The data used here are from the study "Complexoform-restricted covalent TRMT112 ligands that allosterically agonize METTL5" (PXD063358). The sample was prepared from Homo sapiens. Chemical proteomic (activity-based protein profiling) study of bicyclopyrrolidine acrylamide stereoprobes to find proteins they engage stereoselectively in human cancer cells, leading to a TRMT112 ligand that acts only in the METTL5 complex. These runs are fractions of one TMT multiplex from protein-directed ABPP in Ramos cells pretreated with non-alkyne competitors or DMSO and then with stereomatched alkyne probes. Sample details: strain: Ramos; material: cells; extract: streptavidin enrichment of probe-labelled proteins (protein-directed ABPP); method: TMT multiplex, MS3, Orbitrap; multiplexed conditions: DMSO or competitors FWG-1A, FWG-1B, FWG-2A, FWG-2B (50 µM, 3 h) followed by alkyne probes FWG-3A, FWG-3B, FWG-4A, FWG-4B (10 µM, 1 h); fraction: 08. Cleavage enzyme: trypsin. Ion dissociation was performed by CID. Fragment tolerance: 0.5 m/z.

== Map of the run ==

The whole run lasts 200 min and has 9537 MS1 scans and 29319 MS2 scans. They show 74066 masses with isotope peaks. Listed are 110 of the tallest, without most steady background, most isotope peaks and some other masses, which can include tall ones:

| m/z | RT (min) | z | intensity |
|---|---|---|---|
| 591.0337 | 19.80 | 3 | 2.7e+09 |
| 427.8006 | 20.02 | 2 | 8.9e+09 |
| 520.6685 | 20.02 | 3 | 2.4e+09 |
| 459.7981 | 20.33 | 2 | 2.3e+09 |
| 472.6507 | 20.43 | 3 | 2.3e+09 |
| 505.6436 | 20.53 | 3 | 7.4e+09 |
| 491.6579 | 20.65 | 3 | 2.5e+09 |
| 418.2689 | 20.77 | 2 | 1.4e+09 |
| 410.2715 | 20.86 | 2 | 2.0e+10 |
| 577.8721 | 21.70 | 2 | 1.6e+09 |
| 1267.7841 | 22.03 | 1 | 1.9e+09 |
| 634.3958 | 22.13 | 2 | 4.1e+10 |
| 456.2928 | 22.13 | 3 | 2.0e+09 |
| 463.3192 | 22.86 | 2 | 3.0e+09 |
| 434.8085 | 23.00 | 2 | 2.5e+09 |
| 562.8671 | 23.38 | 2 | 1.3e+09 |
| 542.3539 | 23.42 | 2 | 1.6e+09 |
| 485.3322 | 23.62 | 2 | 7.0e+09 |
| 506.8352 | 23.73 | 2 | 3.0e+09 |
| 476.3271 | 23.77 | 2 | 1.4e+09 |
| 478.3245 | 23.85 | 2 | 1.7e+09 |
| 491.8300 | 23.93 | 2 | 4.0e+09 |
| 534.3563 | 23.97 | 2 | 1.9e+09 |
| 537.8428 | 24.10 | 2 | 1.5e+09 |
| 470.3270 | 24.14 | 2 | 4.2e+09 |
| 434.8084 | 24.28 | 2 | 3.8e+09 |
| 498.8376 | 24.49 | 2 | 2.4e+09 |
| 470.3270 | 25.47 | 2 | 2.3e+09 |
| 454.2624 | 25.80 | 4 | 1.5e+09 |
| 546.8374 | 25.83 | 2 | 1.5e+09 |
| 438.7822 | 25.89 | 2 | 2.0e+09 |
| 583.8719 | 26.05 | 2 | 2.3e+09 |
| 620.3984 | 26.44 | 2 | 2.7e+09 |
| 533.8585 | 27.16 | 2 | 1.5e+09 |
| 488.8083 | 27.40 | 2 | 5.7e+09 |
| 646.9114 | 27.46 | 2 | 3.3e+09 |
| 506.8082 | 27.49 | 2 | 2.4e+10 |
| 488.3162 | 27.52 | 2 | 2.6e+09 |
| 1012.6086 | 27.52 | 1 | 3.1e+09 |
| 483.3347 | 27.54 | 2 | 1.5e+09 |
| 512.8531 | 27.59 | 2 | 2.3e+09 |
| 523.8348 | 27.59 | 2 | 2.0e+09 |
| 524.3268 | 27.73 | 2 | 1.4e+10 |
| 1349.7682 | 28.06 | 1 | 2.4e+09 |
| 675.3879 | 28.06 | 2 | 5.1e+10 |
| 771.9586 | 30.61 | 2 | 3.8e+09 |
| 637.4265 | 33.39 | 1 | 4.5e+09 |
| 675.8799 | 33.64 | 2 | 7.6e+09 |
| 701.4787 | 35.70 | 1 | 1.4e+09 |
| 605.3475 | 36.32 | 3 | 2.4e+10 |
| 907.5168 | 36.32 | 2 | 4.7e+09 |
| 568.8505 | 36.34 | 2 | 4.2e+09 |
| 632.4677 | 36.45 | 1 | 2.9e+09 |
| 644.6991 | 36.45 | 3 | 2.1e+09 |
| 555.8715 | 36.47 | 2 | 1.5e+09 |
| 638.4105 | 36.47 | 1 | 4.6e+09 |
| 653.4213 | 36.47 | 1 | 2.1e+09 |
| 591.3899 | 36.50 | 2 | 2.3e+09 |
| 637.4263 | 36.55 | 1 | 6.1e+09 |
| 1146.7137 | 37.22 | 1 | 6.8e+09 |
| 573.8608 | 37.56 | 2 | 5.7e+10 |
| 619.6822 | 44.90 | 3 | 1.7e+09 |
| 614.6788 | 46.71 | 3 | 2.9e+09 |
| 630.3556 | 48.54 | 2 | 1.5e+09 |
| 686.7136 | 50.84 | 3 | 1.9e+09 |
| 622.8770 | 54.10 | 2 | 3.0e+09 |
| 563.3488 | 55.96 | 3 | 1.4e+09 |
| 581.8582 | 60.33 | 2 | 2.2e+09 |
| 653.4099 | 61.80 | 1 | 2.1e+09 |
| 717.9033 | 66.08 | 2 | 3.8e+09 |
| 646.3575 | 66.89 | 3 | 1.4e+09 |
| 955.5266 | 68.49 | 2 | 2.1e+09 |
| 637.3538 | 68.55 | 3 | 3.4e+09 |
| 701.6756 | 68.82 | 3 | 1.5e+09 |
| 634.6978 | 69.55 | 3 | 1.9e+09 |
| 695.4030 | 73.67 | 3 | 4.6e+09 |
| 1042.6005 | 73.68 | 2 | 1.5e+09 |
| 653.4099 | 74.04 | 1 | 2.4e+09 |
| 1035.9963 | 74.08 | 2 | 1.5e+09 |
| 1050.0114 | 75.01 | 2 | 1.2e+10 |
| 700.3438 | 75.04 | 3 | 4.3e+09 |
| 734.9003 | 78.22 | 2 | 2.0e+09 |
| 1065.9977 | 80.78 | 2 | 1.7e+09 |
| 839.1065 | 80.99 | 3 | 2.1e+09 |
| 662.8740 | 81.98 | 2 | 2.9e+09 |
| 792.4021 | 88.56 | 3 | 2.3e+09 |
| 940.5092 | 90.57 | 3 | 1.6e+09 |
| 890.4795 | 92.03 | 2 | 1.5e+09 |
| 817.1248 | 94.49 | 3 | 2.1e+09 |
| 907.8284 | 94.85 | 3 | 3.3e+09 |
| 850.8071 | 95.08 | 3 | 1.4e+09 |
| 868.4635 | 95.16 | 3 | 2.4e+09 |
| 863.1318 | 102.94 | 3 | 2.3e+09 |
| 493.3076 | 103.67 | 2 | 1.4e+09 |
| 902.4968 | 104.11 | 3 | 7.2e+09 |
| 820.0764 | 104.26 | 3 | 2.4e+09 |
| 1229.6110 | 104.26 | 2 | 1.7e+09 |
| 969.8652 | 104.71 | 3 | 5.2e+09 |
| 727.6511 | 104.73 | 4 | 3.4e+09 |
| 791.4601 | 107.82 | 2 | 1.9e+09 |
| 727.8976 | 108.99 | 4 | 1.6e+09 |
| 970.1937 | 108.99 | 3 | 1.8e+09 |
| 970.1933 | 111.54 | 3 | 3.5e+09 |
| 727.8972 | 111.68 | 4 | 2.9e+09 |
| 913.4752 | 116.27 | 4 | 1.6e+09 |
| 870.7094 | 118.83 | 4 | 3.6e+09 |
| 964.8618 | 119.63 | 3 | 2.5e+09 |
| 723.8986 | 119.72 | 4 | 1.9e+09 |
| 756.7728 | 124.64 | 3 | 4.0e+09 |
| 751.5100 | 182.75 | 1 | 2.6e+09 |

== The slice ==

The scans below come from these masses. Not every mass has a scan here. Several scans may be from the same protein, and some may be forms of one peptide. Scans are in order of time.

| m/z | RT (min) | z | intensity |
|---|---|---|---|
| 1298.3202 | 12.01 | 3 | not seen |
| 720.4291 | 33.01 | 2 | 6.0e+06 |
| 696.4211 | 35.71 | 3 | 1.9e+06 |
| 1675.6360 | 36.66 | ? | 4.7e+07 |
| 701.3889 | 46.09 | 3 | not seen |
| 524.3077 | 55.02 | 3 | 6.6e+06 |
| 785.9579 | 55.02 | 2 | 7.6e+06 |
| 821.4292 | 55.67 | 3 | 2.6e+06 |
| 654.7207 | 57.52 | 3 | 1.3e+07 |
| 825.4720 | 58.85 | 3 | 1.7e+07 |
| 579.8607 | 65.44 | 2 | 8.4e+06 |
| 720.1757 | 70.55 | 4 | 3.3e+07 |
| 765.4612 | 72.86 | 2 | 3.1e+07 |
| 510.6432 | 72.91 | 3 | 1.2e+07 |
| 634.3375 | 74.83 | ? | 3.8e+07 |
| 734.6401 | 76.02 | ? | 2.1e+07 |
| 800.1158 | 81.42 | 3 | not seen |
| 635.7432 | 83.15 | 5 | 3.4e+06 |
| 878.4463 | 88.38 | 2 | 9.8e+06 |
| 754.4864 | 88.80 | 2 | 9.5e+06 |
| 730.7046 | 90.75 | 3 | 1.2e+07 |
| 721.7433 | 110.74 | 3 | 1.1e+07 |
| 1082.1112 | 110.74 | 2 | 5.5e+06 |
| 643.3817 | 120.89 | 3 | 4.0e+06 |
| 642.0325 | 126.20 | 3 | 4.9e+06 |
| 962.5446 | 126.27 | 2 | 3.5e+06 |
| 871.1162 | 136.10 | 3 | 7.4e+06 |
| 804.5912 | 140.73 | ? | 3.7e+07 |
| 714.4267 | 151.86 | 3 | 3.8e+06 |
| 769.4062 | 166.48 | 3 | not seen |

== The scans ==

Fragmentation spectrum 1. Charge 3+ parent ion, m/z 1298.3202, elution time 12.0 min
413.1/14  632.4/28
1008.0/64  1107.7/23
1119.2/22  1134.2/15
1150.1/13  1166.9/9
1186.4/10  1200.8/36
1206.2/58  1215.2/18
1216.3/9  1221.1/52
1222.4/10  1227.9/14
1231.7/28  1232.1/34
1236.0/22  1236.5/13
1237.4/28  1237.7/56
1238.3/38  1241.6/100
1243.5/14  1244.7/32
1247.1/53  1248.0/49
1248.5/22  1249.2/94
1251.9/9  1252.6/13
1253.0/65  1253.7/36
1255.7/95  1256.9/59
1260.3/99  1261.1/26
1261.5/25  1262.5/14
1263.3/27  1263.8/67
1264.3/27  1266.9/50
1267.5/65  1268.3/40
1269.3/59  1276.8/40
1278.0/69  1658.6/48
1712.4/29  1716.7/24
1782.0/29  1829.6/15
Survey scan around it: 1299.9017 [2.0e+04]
Annotation: none
Candidate sequences: unassigned

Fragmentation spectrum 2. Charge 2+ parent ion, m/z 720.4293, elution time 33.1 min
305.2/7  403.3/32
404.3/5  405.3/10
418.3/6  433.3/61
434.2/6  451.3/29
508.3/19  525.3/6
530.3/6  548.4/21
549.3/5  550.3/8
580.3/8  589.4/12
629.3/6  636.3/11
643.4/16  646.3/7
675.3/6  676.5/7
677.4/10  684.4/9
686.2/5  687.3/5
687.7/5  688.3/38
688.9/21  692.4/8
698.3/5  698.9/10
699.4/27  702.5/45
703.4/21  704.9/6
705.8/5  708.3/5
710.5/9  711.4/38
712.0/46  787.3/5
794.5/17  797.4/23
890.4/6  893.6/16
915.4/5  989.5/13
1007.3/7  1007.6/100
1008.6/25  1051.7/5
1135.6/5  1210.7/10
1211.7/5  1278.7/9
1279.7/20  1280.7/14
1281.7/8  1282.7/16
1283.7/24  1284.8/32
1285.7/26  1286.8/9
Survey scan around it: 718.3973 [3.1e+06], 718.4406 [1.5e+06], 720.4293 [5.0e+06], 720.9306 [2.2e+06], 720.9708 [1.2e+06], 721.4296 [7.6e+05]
Annotation:
- 451.3: y1+
- 550.3: y2+
- 710.5: y3+
- 797.4: y4+
- 1007.6: y6+
- 433.3: b1+
- 530.3: b2+
- 643.4: b3+
- 890.4: b5+
- 989.5: b6+
- 692.4: y3-H2O+
- 893.6: y5-NH3+
- 405.3: a1+
- 702.5: a4+
- 711.4: precursor-H2O++
- 1008.6: y6+ isotope
Candidate sequences:
  [TMTpro]-QPISC[Carbamidomethyl]VK[TMTpro] | near certain, 98%
Protein: MKI67 FHA domain-interacting nucleolar phosphoprotein (NIFK, Q9BYG3)

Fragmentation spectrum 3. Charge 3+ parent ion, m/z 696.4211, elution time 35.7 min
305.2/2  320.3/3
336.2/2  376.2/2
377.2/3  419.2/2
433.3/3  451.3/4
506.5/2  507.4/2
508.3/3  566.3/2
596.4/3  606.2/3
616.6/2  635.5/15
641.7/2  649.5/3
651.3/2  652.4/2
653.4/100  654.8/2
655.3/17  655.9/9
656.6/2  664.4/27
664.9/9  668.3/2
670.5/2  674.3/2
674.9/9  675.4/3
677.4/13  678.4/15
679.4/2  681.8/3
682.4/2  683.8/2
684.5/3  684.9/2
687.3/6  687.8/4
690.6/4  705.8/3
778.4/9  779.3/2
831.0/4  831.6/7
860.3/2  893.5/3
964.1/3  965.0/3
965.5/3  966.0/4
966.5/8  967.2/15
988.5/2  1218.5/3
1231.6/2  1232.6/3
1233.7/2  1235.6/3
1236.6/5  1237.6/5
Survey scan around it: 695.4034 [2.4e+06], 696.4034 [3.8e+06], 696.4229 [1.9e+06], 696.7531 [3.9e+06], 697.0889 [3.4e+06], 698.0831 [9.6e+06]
Annotation:
- 451.3: y1+
- 677.4: y3+
- 778.4: y4+
- 893.5: y5+
- 655.3: b7++
- 779.3: y4+ isotope
Candidate sequences:
  [TMTpro]-K[TMTpro]VSGTLDTPEK[TMTpro] | very likely, 90%
Protein: MKI67 FHA domain-interacting nucleolar phosphoprotein (NIFK, Q9BYG3)

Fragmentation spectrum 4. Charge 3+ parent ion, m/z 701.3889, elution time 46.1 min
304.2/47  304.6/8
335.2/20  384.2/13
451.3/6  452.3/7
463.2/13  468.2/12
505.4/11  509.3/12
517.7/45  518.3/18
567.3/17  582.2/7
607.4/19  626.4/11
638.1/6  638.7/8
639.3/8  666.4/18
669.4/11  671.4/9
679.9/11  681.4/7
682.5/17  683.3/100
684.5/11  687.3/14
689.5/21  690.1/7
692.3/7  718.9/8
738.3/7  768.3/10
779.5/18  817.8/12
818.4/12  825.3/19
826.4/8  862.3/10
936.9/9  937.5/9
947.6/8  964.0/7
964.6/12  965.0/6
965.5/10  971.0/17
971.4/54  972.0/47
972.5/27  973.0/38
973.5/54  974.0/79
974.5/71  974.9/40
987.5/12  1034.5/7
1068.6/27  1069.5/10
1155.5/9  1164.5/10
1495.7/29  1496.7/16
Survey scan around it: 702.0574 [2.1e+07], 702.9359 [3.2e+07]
Annotation:
- 607.4: y2+
- 304.2: y2++
- 947.6: y5+
- 1034.5: y6+
- 517.7: y6++
- 582.2: y7++
- 718.9: y9++
- 768.3: y10++
- 817.8: y11++
- 468.2: b1+
- 567.3: b2+
- 666.4: b3+
- 779.5: b4+
- 1068.6: b6+
- 1155.5: b7+
- 1495.7: b10+
- 964.6: b11++
- 1069.5: b6+ isotope
- 1496.7: b10+ isotope
Candidate sequences:
  [TMTpro]-YVVLC[Carbamidomethyl]ESPQDK[TMTpro]R | near certain, 99%
Protein: TBC1 domain family member 15 (TBC1D15, Q8TC07)

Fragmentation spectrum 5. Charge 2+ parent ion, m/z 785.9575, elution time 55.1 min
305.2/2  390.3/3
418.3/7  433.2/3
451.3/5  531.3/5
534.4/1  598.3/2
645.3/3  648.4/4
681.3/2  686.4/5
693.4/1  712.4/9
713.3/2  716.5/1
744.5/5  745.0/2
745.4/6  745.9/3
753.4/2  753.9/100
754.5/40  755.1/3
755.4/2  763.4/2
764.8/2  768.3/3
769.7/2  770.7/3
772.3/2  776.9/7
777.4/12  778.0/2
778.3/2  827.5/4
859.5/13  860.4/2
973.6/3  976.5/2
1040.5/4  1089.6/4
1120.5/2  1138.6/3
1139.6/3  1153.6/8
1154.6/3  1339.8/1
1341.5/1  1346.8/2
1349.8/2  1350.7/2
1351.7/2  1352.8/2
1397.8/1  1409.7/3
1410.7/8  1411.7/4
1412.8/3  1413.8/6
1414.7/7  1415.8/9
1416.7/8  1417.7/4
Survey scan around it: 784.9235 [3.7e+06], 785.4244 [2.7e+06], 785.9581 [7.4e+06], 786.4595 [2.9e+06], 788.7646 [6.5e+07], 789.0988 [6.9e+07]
Annotation:
- 451.3: y1+
- 598.3: y2+
- 712.4: y3+
- 827.5: y4+
- 1040.5: y6+
- 1153.6: y7+
- 418.3: b1+
- 531.3: b2+
- 645.3: b3+
- 744.5: b4+
- 859.5: b5+
- 973.6: b6+
- 433.2: y1-H2O+
- 390.3: a1+
- 713.3: y3+ isotope
- 860.4: b5+ isotope
- 1154.6: y7+ isotope
Candidate sequences:
  [TMTpro]-ILNVDNM[Oxidation]K[TMTpro] | near certain, 99%
Protein: TBC1 domain family member 15 (TBC1D15, Q8TC07)

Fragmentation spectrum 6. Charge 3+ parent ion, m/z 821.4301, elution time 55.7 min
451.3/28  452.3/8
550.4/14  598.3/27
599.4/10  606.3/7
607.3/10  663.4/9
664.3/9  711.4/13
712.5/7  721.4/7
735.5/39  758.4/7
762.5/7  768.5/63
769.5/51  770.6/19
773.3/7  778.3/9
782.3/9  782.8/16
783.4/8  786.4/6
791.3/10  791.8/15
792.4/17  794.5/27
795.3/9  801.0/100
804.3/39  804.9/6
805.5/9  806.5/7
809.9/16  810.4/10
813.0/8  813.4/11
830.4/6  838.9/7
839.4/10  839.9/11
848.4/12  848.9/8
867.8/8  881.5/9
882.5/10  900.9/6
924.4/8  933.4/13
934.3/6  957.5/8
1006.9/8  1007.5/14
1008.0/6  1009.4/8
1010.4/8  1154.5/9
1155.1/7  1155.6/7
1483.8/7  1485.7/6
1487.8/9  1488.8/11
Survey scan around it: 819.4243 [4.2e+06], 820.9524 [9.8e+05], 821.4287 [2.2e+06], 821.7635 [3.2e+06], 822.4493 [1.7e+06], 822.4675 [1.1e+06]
Annotation:
- 451.3: y1+
- 598.3: y2+
- 711.4: y3+
- 768.5: y4+
- 881.5: y5+
- 607.3: b4+
- 721.4: b6+
- 778.3: b7+
- 1009.4: b10+
- 791.8: b18++
- 933.4: b21++
- 1006.9: b22++
- 782.3: b18-H2O++
- 838.9: b19-H2O++
- 848.4: b19++ or b8-NH3+
- 452.3: y1+ isotope
- 599.4: y2+ isotope
- 712.5: y3+ isotope
Candidate sequences:
  [TMTpro]-SSGAGGGSGSGGSGSGGLIGLM[Oxidation]K[TMTpro] | near certain, 99%
Protein: E3 ubiquitin-protein ligase CBL (CBL, P22681)

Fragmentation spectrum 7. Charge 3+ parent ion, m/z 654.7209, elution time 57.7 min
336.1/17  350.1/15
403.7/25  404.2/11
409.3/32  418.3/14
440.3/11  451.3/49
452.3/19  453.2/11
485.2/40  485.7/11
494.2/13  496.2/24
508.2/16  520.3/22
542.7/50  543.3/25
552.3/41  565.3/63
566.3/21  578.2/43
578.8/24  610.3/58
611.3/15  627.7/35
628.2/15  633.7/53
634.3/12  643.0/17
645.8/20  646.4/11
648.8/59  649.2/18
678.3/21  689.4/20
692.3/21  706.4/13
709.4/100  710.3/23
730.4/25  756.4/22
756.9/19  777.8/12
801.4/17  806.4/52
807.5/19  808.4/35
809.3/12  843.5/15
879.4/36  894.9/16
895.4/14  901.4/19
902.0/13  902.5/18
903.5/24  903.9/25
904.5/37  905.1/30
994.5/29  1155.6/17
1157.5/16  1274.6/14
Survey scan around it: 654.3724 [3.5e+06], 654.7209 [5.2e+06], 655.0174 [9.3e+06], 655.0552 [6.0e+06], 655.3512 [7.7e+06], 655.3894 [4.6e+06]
Annotation:
- 451.3: y1+
- 552.3: y2+
- 689.4: y3+
- 520.3: b2+
- 730.4: b4+
- 843.5: b5+
- 706.4: b10++
- 756.4: b11++
- 801.4: y4-NH3+
- 901.4: y5-H2O+
- 648.8: precursor-H2O+++
- 452.3: y1+ isotope
Candidate sequences:
  [TMTpro]-SQPLISLTEHTK[TMTpro] | near certain, 99%
Protein: WD repeat-containing protein 76 (WDR76, Q9H967)

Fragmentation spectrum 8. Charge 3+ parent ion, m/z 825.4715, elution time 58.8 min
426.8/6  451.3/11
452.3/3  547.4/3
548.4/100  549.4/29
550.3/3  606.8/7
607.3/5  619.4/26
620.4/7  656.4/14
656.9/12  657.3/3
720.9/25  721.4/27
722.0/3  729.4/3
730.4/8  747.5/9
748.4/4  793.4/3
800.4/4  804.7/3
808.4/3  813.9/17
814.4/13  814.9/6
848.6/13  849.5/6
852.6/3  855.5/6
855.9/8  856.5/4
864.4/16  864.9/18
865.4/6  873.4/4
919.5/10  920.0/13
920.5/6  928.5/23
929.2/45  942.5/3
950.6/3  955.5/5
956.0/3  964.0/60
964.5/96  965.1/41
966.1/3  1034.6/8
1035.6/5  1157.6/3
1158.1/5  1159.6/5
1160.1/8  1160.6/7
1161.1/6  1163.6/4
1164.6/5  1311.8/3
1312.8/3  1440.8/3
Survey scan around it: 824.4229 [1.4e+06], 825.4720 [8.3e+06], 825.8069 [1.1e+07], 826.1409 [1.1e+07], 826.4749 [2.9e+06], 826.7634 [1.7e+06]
Annotation:
- 451.3: y1+
- 548.4: y2+
- 619.4: y3+
- 747.5: y4+
- 848.6: y5+
- 1034.6: y6+
- 1163.6: y7+
- 852.6: b2+
- 426.8: b2++
- 606.8: b6++
- 1311.8: b7+
- 656.4: b7++
- 1440.8: b8+
- 720.9: b8++
- 813.9: b9++
- 864.9: b10++
- 928.5: b11++
- 964.5: b12++
- 919.5: b11-H2O++
- 452.3: y1+ isotope
- 549.4: y2+ isotope
- 620.4: y3+ isotope
- 748.4: y4+ isotope
- 849.5: y5+ isotope
- 1035.6: y6+ isotope
- 1312.8: b7+ isotope
Candidate sequences:
  [TMTpro]-K[TMTpro]DSSSVVEWTQAPK[TMTpro] | near certain, 99%
Protein: TBC1 domain family member 15 (TBC1D15, Q8TC07)

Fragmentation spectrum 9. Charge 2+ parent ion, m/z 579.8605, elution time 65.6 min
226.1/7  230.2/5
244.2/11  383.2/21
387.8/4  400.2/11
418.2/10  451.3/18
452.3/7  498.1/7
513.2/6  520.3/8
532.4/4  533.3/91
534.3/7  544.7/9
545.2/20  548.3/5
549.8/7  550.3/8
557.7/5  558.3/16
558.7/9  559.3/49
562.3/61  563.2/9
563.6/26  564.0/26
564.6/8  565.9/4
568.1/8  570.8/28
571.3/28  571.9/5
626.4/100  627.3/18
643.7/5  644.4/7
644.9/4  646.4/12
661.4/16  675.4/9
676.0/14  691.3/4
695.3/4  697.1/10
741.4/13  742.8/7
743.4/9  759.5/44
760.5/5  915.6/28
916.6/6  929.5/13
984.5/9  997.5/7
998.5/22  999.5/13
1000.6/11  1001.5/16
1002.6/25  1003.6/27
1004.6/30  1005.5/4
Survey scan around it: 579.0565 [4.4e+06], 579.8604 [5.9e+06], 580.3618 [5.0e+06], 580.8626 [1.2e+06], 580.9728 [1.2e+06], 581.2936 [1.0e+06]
Annotation:
- 400.2: y3+
- 513.2: y4+
- 626.4: y5+
- 741.4: y6+
- 418.2: b1+
- 533.3: b2+
- 646.4: b3+
- 759.5: b4+
- 984.5: b6+
- 383.2: y3-NH3+
- 570.8: precursor-H2O++
- 534.3: b2+ isotope
- 627.3: y5+ isotope
- 760.5: b4+ isotope
Candidate sequences:
  [TMTpro]-LDLLPQR | very likely, 95%
Protein: E3 ubiquitin-protein ligase CBL (CBL, P22681)

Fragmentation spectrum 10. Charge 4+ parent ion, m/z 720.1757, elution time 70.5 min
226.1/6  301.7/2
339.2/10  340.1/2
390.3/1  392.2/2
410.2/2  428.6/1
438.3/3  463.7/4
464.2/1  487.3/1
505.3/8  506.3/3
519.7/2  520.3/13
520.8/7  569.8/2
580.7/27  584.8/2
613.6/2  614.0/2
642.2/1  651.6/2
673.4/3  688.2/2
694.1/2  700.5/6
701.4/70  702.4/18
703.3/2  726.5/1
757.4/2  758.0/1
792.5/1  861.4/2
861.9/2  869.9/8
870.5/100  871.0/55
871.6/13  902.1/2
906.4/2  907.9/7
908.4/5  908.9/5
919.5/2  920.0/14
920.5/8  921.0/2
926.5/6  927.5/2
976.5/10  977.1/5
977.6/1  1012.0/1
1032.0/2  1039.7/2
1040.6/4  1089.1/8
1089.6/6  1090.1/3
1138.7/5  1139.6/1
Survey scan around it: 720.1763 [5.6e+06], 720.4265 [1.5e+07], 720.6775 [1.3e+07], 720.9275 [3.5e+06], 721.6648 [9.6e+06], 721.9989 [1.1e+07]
Annotation:
- 870.5: y9++
- 580.7: y9+++
- 976.5: y11++
- 1040.6: y12++
- 1089.1: y13++
- 392.2: b1+
- 505.3: b2+
- 701.4: b4+
- 926.5: b6+
- 569.8: b8++
- 520.3: y3++ or b7++
- 920.0: y10++ or b14++
- 506.3: b2+ isotope
- 702.4: b4+ isotope
- 927.5: b6+ isotope
Candidate sequences:
  [TMTpro]-SLPVPQLVPETEDEK[TMTpro]K[TMTpro]R | near certain, 99%
Protein: Cytosolic acyl coenzyme A thioester hydrolase (ACOT7, O00154)

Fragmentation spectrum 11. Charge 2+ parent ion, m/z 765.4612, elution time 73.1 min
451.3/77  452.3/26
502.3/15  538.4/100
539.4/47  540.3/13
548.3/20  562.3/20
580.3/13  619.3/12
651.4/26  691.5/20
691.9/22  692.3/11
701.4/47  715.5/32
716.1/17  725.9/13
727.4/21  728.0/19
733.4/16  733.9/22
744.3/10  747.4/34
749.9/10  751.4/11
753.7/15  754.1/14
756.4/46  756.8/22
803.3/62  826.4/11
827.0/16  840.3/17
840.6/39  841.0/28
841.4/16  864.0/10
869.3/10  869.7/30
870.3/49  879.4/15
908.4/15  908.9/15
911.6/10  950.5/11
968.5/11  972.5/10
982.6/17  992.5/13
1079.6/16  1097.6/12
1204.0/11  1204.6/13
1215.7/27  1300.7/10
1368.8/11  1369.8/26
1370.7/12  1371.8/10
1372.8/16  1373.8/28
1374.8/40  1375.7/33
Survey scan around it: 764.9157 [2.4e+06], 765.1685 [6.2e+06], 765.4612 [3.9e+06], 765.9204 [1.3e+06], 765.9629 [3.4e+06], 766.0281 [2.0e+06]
Annotation:
- 451.3: y1+
- 580.3: y2+
- 727.4: y3+
- 840.6: y4+
- 968.5: y5+
- 562.3: b3+
- 803.3: b5+
- 950.5: b6+
- 1079.6: b7+
- 756.4: precursor-H2O++
- 452.3: y1+ isotope
Candidate sequences:
  [TMTpro]-SAVQLFEK[TMTpro] | very likely, 85%
  [TMTpro]-QDAFLLSK[TMTpro] | long shot, 10%
The fragments do not clearly separate these candidates.
Protein: Choline/ethanolaminephosphotransferase 1 (CEPT1, Q9Y6K0)

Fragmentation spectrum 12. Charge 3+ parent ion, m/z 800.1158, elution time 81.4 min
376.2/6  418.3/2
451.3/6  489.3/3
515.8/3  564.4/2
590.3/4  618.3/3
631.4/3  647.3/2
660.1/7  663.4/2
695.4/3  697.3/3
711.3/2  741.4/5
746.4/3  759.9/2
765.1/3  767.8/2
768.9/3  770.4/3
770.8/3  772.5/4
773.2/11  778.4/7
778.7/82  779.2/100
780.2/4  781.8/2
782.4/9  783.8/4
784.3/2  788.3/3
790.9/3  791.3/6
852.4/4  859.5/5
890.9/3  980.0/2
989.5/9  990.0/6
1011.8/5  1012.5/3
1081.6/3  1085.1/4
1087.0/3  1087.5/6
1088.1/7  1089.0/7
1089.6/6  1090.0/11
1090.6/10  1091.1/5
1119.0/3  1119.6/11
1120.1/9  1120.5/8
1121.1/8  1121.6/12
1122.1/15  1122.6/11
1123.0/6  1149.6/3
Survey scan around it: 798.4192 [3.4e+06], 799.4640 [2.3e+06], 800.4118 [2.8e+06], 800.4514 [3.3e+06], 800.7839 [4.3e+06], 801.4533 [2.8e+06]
Annotation:
- 451.3: y1+
- 695.4: y3+
- 770.4: y11++
- 376.2: b1+
- 489.3: b2+
- 618.3: b3+
- 746.4: b4+
- 859.5: b5+
Candidate sequences:
  [TMTpro]-ALEQLNGFELAGRPM[Oxidation]K[TMTpro] | very likely, 90%
Protein: RNA-binding protein 39 (RBM39, Q14498)

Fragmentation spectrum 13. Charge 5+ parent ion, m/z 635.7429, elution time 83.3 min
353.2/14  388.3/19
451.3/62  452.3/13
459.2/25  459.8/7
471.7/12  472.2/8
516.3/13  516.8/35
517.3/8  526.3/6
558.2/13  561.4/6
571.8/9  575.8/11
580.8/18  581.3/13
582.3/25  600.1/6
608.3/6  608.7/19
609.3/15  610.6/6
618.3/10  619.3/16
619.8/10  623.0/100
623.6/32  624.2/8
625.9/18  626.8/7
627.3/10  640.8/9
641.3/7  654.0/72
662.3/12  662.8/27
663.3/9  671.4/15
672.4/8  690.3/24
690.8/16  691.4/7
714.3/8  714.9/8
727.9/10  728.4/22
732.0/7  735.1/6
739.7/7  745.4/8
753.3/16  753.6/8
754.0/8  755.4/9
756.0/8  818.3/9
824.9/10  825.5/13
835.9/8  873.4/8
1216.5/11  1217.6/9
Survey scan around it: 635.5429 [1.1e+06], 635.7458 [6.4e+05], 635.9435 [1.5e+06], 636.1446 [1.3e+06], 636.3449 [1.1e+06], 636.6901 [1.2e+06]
Annotation:
- 459.2: y3+
- 558.2: y4+
- 671.4: y5+
- 1216.5: y10+
- 608.7: y10++
- 824.9: y11++
- 353.2: b3++
- 640.8: b8++
- 690.3: b9++
- 654.0: b11+++
- 873.4: b17+++
- 516.8: b6++ or y8++
- 753.6: y16+++ or b14+++
- 818.3: y6+ or b4+
- 672.4: y5+ isotope
- 1217.6: y10+ isotope
Candidate sequences:
  [TMTpro]-REDIVDTM[Oxidation]VFK[TMTpro]PSDVM[Oxidation]LVHFR | near certain, 98%
Protein: Ataxin-2-like protein (ATXN2L, Q8WWM7)

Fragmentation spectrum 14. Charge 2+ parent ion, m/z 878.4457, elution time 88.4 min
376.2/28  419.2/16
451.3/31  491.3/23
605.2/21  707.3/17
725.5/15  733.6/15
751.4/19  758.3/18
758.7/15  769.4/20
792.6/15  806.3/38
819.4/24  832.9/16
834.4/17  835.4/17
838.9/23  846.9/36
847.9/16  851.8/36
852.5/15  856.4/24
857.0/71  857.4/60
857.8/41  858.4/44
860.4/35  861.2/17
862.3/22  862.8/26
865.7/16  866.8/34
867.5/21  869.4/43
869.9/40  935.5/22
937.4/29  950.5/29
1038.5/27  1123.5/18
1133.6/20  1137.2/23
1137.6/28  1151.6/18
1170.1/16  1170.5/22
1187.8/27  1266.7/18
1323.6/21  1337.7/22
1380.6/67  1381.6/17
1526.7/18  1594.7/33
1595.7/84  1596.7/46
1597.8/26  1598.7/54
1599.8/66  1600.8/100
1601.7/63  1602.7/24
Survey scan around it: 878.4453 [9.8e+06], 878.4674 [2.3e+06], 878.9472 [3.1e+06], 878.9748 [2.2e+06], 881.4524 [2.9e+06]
Annotation:
- 419.2: y3+
- 605.2: y5+
- 819.4: y7+
- 950.5: y8+
- 1266.7: y11+
- 1323.6: y12+
- 1380.6: y13+
- 376.2: b1+
- 707.3: b5+
- 806.3: b6+
- 937.4: b7+
- 1038.5: b8+
- 1151.6: b9+
- 1337.7: b11+
- 1133.6: b9-H2O+
- 869.4: precursor-H2O++
- 1381.6: y13+ isotope
Candidate sequences:
  [TMTpro]-AGGGC[Carbamidomethyl]VMTIGEMLR | near certain, 99%
Protein: Pre-mRNA-splicing factor 38B (PRPF38B, Q5VTL8)

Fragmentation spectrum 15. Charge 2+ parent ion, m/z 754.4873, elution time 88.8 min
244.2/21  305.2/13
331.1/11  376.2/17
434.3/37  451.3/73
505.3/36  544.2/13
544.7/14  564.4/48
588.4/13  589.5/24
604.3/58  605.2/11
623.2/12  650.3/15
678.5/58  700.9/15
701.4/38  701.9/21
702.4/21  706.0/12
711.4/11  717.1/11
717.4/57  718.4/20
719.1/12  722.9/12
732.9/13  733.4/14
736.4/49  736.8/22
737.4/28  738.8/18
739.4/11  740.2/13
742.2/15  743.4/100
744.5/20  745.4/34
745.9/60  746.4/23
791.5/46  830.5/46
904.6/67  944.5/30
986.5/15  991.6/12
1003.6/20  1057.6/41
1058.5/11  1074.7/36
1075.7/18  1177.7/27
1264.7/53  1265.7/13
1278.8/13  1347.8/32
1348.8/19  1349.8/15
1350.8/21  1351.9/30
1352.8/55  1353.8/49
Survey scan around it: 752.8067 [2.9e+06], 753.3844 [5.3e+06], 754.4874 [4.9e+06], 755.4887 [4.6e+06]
Annotation:
- 451.3: y1+
- 564.4: y2+
- 678.5: y3+
- 791.5: y4+
- 904.6: y5+
- 1003.6: y6+
- 1074.7: y7+
- 434.3: b1+
- 505.3: b2+
- 604.3: b3+
- 717.4: b4+
- 830.5: b5+
- 944.5: b6+
- 1057.6: b7+
- 745.9: precursor-H2O++
- 605.2: b3+ isotope
- 718.4: b4+ isotope
- 1058.5: b7+ isotope
- 1075.7: y7+ isotope
Candidate sequences:
  [TMTpro]-EAVLLNLK[TMTpro] | near certain, 99%
Protein: Large ribosomal subunit protein mL44 (MRPL44, Q9H9J2)

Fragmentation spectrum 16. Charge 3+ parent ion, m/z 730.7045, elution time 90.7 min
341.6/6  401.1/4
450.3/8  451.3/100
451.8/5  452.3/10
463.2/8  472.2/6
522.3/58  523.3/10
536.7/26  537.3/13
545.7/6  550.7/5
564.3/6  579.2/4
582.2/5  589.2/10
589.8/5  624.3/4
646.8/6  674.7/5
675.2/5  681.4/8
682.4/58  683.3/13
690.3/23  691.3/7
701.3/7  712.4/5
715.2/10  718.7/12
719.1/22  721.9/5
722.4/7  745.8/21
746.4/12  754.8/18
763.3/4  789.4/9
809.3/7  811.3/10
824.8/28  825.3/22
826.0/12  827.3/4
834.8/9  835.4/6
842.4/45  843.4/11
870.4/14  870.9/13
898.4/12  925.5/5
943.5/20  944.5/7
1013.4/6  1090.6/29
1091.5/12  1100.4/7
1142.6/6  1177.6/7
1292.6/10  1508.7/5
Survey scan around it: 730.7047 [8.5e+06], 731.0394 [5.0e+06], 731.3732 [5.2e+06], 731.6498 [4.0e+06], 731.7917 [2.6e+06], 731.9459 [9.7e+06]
Annotation:
- 451.3: y1+
- 522.3: y2+
- 682.4: y3+
- 341.6: y3++
- 811.3: y4+
- 898.4: y5+
- 1013.4: y6+
- 1100.4: y7+
- 550.7: y7++
- 624.3: y8++
- 674.7: y9++
- 582.2: b3+
- 842.4: b5+
- 943.5: b6+
- 1090.6: b7+
- 545.7: b7++
- 1177.6: b8+
- 589.2: b8++
- 1292.6: b9+
- 646.8: b9++
- 690.3: b10++
- 1508.7: b11+
- 754.8: b11++
- 834.8: b12++
- 870.4: b13++
- 722.4: y10-H2O++
- 564.3: b3-H2O+
- 925.5: b6-H2O+
- 536.7: b7-H2O++
- 681.4: b10-H2O++
- 745.8: b11-H2O++
- 824.8: y12-NH3++ or y12-H2O++
- 523.3: y2+ isotope
- 683.3: y3+ isotope
- 843.4: b5+ isotope
- 944.5: b6+ isotope
- 1091.5: b7+ isotope
Candidate sequences:
  [TMTpro]-GYGFITFSDSEC[Carbamidomethyl]AK[TMTpro] | near certain, 99%
Protein: RNA-binding protein 39 (RBM39, Q14498)

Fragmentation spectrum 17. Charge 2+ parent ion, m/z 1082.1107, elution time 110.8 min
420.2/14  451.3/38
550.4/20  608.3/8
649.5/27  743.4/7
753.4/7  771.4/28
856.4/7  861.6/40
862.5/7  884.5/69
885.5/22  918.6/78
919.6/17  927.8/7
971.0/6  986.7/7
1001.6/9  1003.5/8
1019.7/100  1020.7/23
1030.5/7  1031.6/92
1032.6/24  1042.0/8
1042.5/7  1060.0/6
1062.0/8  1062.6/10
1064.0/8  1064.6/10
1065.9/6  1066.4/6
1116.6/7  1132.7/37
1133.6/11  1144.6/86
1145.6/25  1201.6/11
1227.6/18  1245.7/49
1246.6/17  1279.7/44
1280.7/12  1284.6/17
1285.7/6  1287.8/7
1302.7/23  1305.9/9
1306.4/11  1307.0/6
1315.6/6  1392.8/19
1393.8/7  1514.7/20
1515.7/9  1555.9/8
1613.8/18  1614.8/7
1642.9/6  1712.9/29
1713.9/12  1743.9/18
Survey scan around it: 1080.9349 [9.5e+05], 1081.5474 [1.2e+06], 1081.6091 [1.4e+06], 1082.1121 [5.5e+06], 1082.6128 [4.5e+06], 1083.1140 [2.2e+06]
Annotation:
- 451.3: y1+
- 550.4: y2+
- 649.5: y3+
- 861.6: y5+
- 918.6: y6+
- 1019.7: y7+
- 1132.7: y8+
- 1279.7: y9+
- 1392.8: y10+
- 1555.9: y11+
- 1642.9: y12+
- 1743.9: y13+
- 420.2: b1+
- 608.3: b3+
- 771.4: b4+
- 884.5: b5+
- 1031.6: b6+
- 1144.6: b7+
- 1245.7: b8+
- 1302.7: b9+
- 1514.7: b11+
- 1613.8: b12+
- 1712.9: b13+
- 1001.6: y7-H2O+
- 753.4: b4-H2O+
- 1227.6: b8-H2O+
- 1284.6: b9-H2O+
- 743.4: a4+
- 856.4: a5+
- 1003.5: a6+
- 1116.6: a7+
- 862.5: y5+ isotope
- 885.5: b5+ isotope
- 919.6: y6+ isotope
- 1020.7: y7+ isotope
- 1032.6: b6+ isotope
- 1133.6: y8+ isotope
- 1145.6: b7+ isotope
- 1246.6: b8+ isotope
- 1280.7: y9+ isotope
- 1393.8: y10+ isotope
- 1515.7: b11+ isotope
- 1614.8: b12+ isotope
- 1713.9: b13+ isotope
Candidate sequences:
  [TMTpro]-DTSYLFITGPDVVK[TMTpro] | near certain, 99%
Protein: Propionyl-CoA carboxylase beta chain, mitochondrial (PCCB, P05166)

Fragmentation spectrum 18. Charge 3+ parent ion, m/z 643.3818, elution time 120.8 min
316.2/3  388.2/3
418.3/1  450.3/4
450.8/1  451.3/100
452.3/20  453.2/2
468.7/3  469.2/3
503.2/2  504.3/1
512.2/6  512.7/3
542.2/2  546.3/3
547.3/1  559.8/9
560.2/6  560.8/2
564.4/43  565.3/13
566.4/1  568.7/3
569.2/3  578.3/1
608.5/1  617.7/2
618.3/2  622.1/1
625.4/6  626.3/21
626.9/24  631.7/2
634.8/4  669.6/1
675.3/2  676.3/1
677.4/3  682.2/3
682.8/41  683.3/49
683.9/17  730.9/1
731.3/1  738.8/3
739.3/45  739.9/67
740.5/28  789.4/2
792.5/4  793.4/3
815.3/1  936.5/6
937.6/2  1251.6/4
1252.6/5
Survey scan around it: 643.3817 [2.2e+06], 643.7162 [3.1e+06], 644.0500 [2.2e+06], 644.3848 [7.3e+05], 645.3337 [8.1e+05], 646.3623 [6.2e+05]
Annotation:
- 451.3: y1+
- 564.4: y2+
- 677.4: y3+
- 792.5: y4+
- 418.3: b1+
- 675.3: b3+
- 789.4: b4+
- 936.5: b5+
- 468.7: b5++
- 512.2: b6++
- 568.7: b7++
- 1251.6: b8+
- 626.3: b8++
- 683.3: b9++
- 739.9: b10++
- 559.8: b7-H2O++
- 452.3: y1+ isotope
- 565.3: y2+ isotope
- 676.3: b3+ isotope
- 793.4: y4+ isotope
- 937.6: b5+ isotope
Candidate sequences:
  [TMTpro]-LQENFSLDLLK[TMTpro] | near certain, 99%
Protein: Large ribosomal subunit protein mL44 (MRPL44, Q9H9J2)

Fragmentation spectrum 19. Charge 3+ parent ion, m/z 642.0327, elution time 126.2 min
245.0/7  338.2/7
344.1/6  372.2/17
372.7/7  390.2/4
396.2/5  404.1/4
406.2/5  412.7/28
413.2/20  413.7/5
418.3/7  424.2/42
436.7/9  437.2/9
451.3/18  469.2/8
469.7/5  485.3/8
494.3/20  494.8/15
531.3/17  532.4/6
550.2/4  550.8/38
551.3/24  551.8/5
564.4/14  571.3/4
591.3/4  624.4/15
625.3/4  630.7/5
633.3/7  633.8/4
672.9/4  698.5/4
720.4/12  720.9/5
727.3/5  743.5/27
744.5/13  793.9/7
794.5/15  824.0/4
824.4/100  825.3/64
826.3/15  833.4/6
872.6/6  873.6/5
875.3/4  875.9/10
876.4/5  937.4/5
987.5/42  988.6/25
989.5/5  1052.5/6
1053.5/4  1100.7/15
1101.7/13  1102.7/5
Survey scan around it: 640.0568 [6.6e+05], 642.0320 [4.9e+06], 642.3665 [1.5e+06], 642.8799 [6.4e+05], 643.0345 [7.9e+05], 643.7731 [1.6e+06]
Annotation:
- 338.2: y2+
- 485.3: y3+
- 727.3: y5+
- 824.4: y6+
- 412.7: y6++
- 937.4: y7+
- 469.2: y7++
- 1052.5: y8+
- 591.3: y9++
- 418.3: b1+
- 531.3: b2+
- 743.5: b4+
- 372.2: b4++
- 872.6: b5+
- 436.7: b5++
- 987.5: b6+
- 494.3: b6++
- 1100.7: b7+
- 550.8: b7++
- 720.4: b10++
- 793.9: b11++
- 875.9: b12++
- 390.2: a1+
- 532.4: b2+ isotope
- 744.5: b4+ isotope
- 825.3: y6+ isotope
- 988.6: b6+ isotope
- 1053.5: y8+ isotope
- 1101.7: b7+ isotope
Candidate sequences:
  [TMTpro]-IILVEDLPNQFYR | near certain, 99%
Protein: Cell cycle checkpoint protein RAD17 (RAD17, O75943)

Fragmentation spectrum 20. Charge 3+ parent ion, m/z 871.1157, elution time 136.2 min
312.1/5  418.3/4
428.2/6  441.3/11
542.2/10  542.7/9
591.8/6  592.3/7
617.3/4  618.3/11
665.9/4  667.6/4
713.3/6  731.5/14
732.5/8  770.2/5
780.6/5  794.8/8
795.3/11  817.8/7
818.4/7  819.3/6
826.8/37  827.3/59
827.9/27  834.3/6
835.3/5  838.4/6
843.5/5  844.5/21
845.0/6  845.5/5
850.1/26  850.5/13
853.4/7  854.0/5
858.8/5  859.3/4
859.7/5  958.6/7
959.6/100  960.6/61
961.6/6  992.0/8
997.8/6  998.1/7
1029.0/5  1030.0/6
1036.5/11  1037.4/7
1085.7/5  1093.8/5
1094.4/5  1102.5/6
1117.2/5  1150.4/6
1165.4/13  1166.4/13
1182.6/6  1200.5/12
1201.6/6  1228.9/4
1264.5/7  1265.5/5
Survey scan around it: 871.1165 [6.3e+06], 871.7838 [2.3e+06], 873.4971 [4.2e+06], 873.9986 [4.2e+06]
Annotation:
- 312.1: y2+
- 441.3: y3+
- 834.3: y6+
- 1165.4: y9+
- 1264.5: y10+
- 827.3: y14++
- 418.3: b1+
- 618.3: b3+
- 731.5: b4+
- 844.5: b5+
- 959.6: b6+
- 1182.6: b9-H2O+
- 1085.7: a8+
- 1036.5: y8+ or b16++
- 732.5: b4+ isotope
- 960.6: b6+ isotope
- 1265.5: y10+ isotope
Candidate sequences:
  [TMTpro]-ISLLLDPGSFVESDM[Oxidation]FVEHR | near certain, 99%
Protein: Propionyl-CoA carboxylase beta chain, mitochondrial (PCCB, P05166)

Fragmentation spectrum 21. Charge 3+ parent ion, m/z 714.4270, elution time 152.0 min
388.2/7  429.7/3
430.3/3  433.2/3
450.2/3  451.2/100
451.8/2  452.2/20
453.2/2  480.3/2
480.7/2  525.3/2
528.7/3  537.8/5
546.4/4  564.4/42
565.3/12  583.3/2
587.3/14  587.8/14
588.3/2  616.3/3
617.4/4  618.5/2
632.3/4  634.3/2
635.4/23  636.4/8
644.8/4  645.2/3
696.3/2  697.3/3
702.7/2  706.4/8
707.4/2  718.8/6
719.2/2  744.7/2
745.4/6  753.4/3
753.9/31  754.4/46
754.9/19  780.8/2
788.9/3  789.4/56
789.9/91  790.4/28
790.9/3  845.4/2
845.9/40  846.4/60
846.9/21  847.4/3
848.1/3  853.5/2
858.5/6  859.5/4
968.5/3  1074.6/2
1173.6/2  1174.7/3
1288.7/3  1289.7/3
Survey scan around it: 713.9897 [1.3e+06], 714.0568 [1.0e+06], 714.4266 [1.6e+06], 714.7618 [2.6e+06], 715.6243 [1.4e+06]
Annotation:
- 451.2: y1+
- 564.4: y2+
- 635.4: y3+
- 706.4: y4+
- 853.5: y5+
- 968.5: y6+
- 616.3: b3+
- 745.4: b4+
- 858.5: b5+
- 1074.6: b7+
- 537.8: b7++
- 1173.6: b8+
- 587.3: b8++
- 1288.7: b9+
- 644.8: b9++
- 754.4: b11++
- 789.9: b12++
- 846.4: b13++
- 433.2: y1-H2O+
- 546.4: y2-H2O+
- 617.4: y3-H2O+
- 525.3: y7-H2O++
- 528.7: b7-H2O++
- 565.3: y2+ isotope
- 618.5: y3-H2O+ isotope
- 636.4: y3+ isotope
- 707.4: y4+ isotope
- 859.5: b5+ isotope
- 1289.7: b9+ isotope
Candidate sequences:
  [TMTpro]-VLVEITDVDFAALK[TMTpro] | near certain, 99%
Protein: SHC SH2 domain-binding protein 1 (SHCBP1, Q8NEM2)

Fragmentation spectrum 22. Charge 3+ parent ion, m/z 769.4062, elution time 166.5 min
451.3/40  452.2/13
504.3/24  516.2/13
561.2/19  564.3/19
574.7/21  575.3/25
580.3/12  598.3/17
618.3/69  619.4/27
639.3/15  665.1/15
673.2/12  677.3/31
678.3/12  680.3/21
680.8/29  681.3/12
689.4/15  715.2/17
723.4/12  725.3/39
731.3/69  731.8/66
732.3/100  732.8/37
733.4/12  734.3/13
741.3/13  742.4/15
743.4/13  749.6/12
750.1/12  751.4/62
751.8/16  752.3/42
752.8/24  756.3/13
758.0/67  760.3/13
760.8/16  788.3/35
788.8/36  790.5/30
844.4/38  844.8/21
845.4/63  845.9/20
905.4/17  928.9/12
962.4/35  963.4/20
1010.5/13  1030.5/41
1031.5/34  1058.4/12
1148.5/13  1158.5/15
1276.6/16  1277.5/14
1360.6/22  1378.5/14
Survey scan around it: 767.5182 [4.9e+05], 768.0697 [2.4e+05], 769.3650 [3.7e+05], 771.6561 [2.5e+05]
Annotation:
- 504.3: y4+
- 618.3: y5+
- 731.3: y6+
- 844.4: y7+
- 1030.5: y8+
- 516.2: y8++
- 1158.5: y9+
- 580.3: y9++
- 677.3: b4+
- 790.5: b5+
- 905.4: b6+
- 962.4: b7+
- 1148.5: b8+
- 575.3: b8++
- 1276.6: b9+
- 639.3: b9++
- 732.3: b10++
- 788.8: b11++
- 845.4: b12++
- 619.4: y5+ isotope
- 678.3: b4+ isotope
- 963.4: b7+ isotope
- 1031.5: y8+ isotope
- 1277.5: b9+ isotope
Candidate sequences:
  [TMTpro]-GDTVIDGWQWLINDTLR | near certain, 99%
Protein: Tubulin-specific chaperone D (TBCD, Q9BTW9)

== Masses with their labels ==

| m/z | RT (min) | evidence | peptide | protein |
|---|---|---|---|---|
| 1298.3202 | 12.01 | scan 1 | unknown | - |
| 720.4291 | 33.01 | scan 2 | [TMTpro]-QPISC[Carbamidomethyl]VK[TMTpro] | NIFK |
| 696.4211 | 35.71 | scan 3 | [TMTpro]-K[TMTpro]VSGTLDTPEK[TMTpro] | NIFK |
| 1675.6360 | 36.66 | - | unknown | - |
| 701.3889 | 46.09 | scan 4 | [TMTpro]-YVVLC[Carbamidomethyl]ESPQDK[TMTpro]R | TBC1D15 |
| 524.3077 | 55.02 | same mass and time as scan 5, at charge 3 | [TMTpro]-ILNVDNM[Oxidation]K[TMTpro] | TBC1D15 |
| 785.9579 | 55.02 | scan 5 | [TMTpro]-ILNVDNM[Oxidation]K[TMTpro] | TBC1D15 |
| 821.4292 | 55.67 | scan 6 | [TMTpro]-SSGAGGGSGSGGSGSGGLIGLM[Oxidation]K[TMTpro] | CBL |
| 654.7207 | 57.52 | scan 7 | [TMTpro]-SQPLISLTEHTK[TMTpro] | WDR76 |
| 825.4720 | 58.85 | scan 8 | [TMTpro]-K[TMTpro]DSSSVVEWTQAPK[TMTpro] | TBC1D15 |
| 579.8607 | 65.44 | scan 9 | [TMTpro]-LDLLPQR | CBL |
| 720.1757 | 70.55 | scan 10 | [TMTpro]-SLPVPQLVPETEDEK[TMTpro]K[TMTpro]R | ACOT7 |
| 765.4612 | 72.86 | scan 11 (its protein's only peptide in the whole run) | [TMTpro]-SAVQLFEK[TMTpro] | CEPT1 (rests on one peptide) |
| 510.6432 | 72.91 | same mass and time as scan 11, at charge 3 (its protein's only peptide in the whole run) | [TMTpro]-SAVQLFEK[TMTpro] | CEPT1 (rests on one peptide) |
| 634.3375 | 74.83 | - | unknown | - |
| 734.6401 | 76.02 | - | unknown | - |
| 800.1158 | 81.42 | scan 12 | [TMTpro]-ALEQLNGFELAGRPM[Oxidation]K[TMTpro] | RBM39 |
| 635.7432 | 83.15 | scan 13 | [TMTpro]-REDIVDTM[Oxidation]VFK[TMTpro]PSDVM[Oxidation]LVHFR | ATXN2L |
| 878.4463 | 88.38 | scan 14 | [TMTpro]-AGGGC[Carbamidomethyl]VMTIGEMLR | PRPF38B |
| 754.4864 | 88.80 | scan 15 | [TMTpro]-EAVLLNLK[TMTpro] | MRPL44 |
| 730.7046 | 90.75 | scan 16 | [TMTpro]-GYGFITFSDSEC[Carbamidomethyl]AK[TMTpro] | RBM39 |
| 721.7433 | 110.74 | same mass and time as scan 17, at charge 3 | [TMTpro]-DTSYLFITGPDVVK[TMTpro] | PCCB |
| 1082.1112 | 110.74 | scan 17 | [TMTpro]-DTSYLFITGPDVVK[TMTpro] | PCCB |
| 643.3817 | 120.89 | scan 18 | [TMTpro]-LQENFSLDLLK[TMTpro] | MRPL44 |
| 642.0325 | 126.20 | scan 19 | [TMTpro]-IILVEDLPNQFYR | RAD17 |
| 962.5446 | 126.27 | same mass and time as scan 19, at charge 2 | [TMTpro]-IILVEDLPNQFYR | RAD17 |
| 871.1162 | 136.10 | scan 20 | [TMTpro]-ISLLLDPGSFVESDM[Oxidation]FVEHR | PCCB |
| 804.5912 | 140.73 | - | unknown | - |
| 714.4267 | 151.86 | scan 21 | [TMTpro]-VLVEITDVDFAALK[TMTpro] | SHCBP1 |
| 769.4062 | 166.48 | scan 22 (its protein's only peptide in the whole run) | [TMTpro]-GDTVIDGWQWLINDTLR | TBCD (rests on one peptide) |

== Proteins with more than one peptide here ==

- Scans 2 and 3: 2 peptides of MKI67 FHA domain-interacting nucleolar phosphoprotein (NIFK, Q9BYG3). These scans cover residues 216-226 and 265-271 of its 293 residues.
- Scans 4, 5 and 8: 3 peptides of TBC1 domain family member 15 (TBC1D15, Q8TC07). These scans cover residues 68-81, 180-191 and 332-339 of its 691 residues.
- Scans 6 and 9: 2 peptides of E3 ubiquitin-protein ligase CBL (CBL, P22681). These scans cover residues 8-30 and 500-506 of its 906 residues.
- Scans 12 and 16: 2 peptides of RNA-binding protein 39 (RBM39, Q14498). These scans cover residues 292-305 and 307-322 of its 530 residues.
- Scans 15 and 18: 2 peptides of Large ribosomal subunit protein mL44 (MRPL44, Q9H9J2). These scans cover residues 79-89 and 113-120 of its 332 residues.
- Scans 17 and 20: 2 peptides of Propionyl-CoA carboxylase beta chain, mitochondrial (PCCB, P05166). These scans cover residues 70-89 and 219-232 of its 539 residues.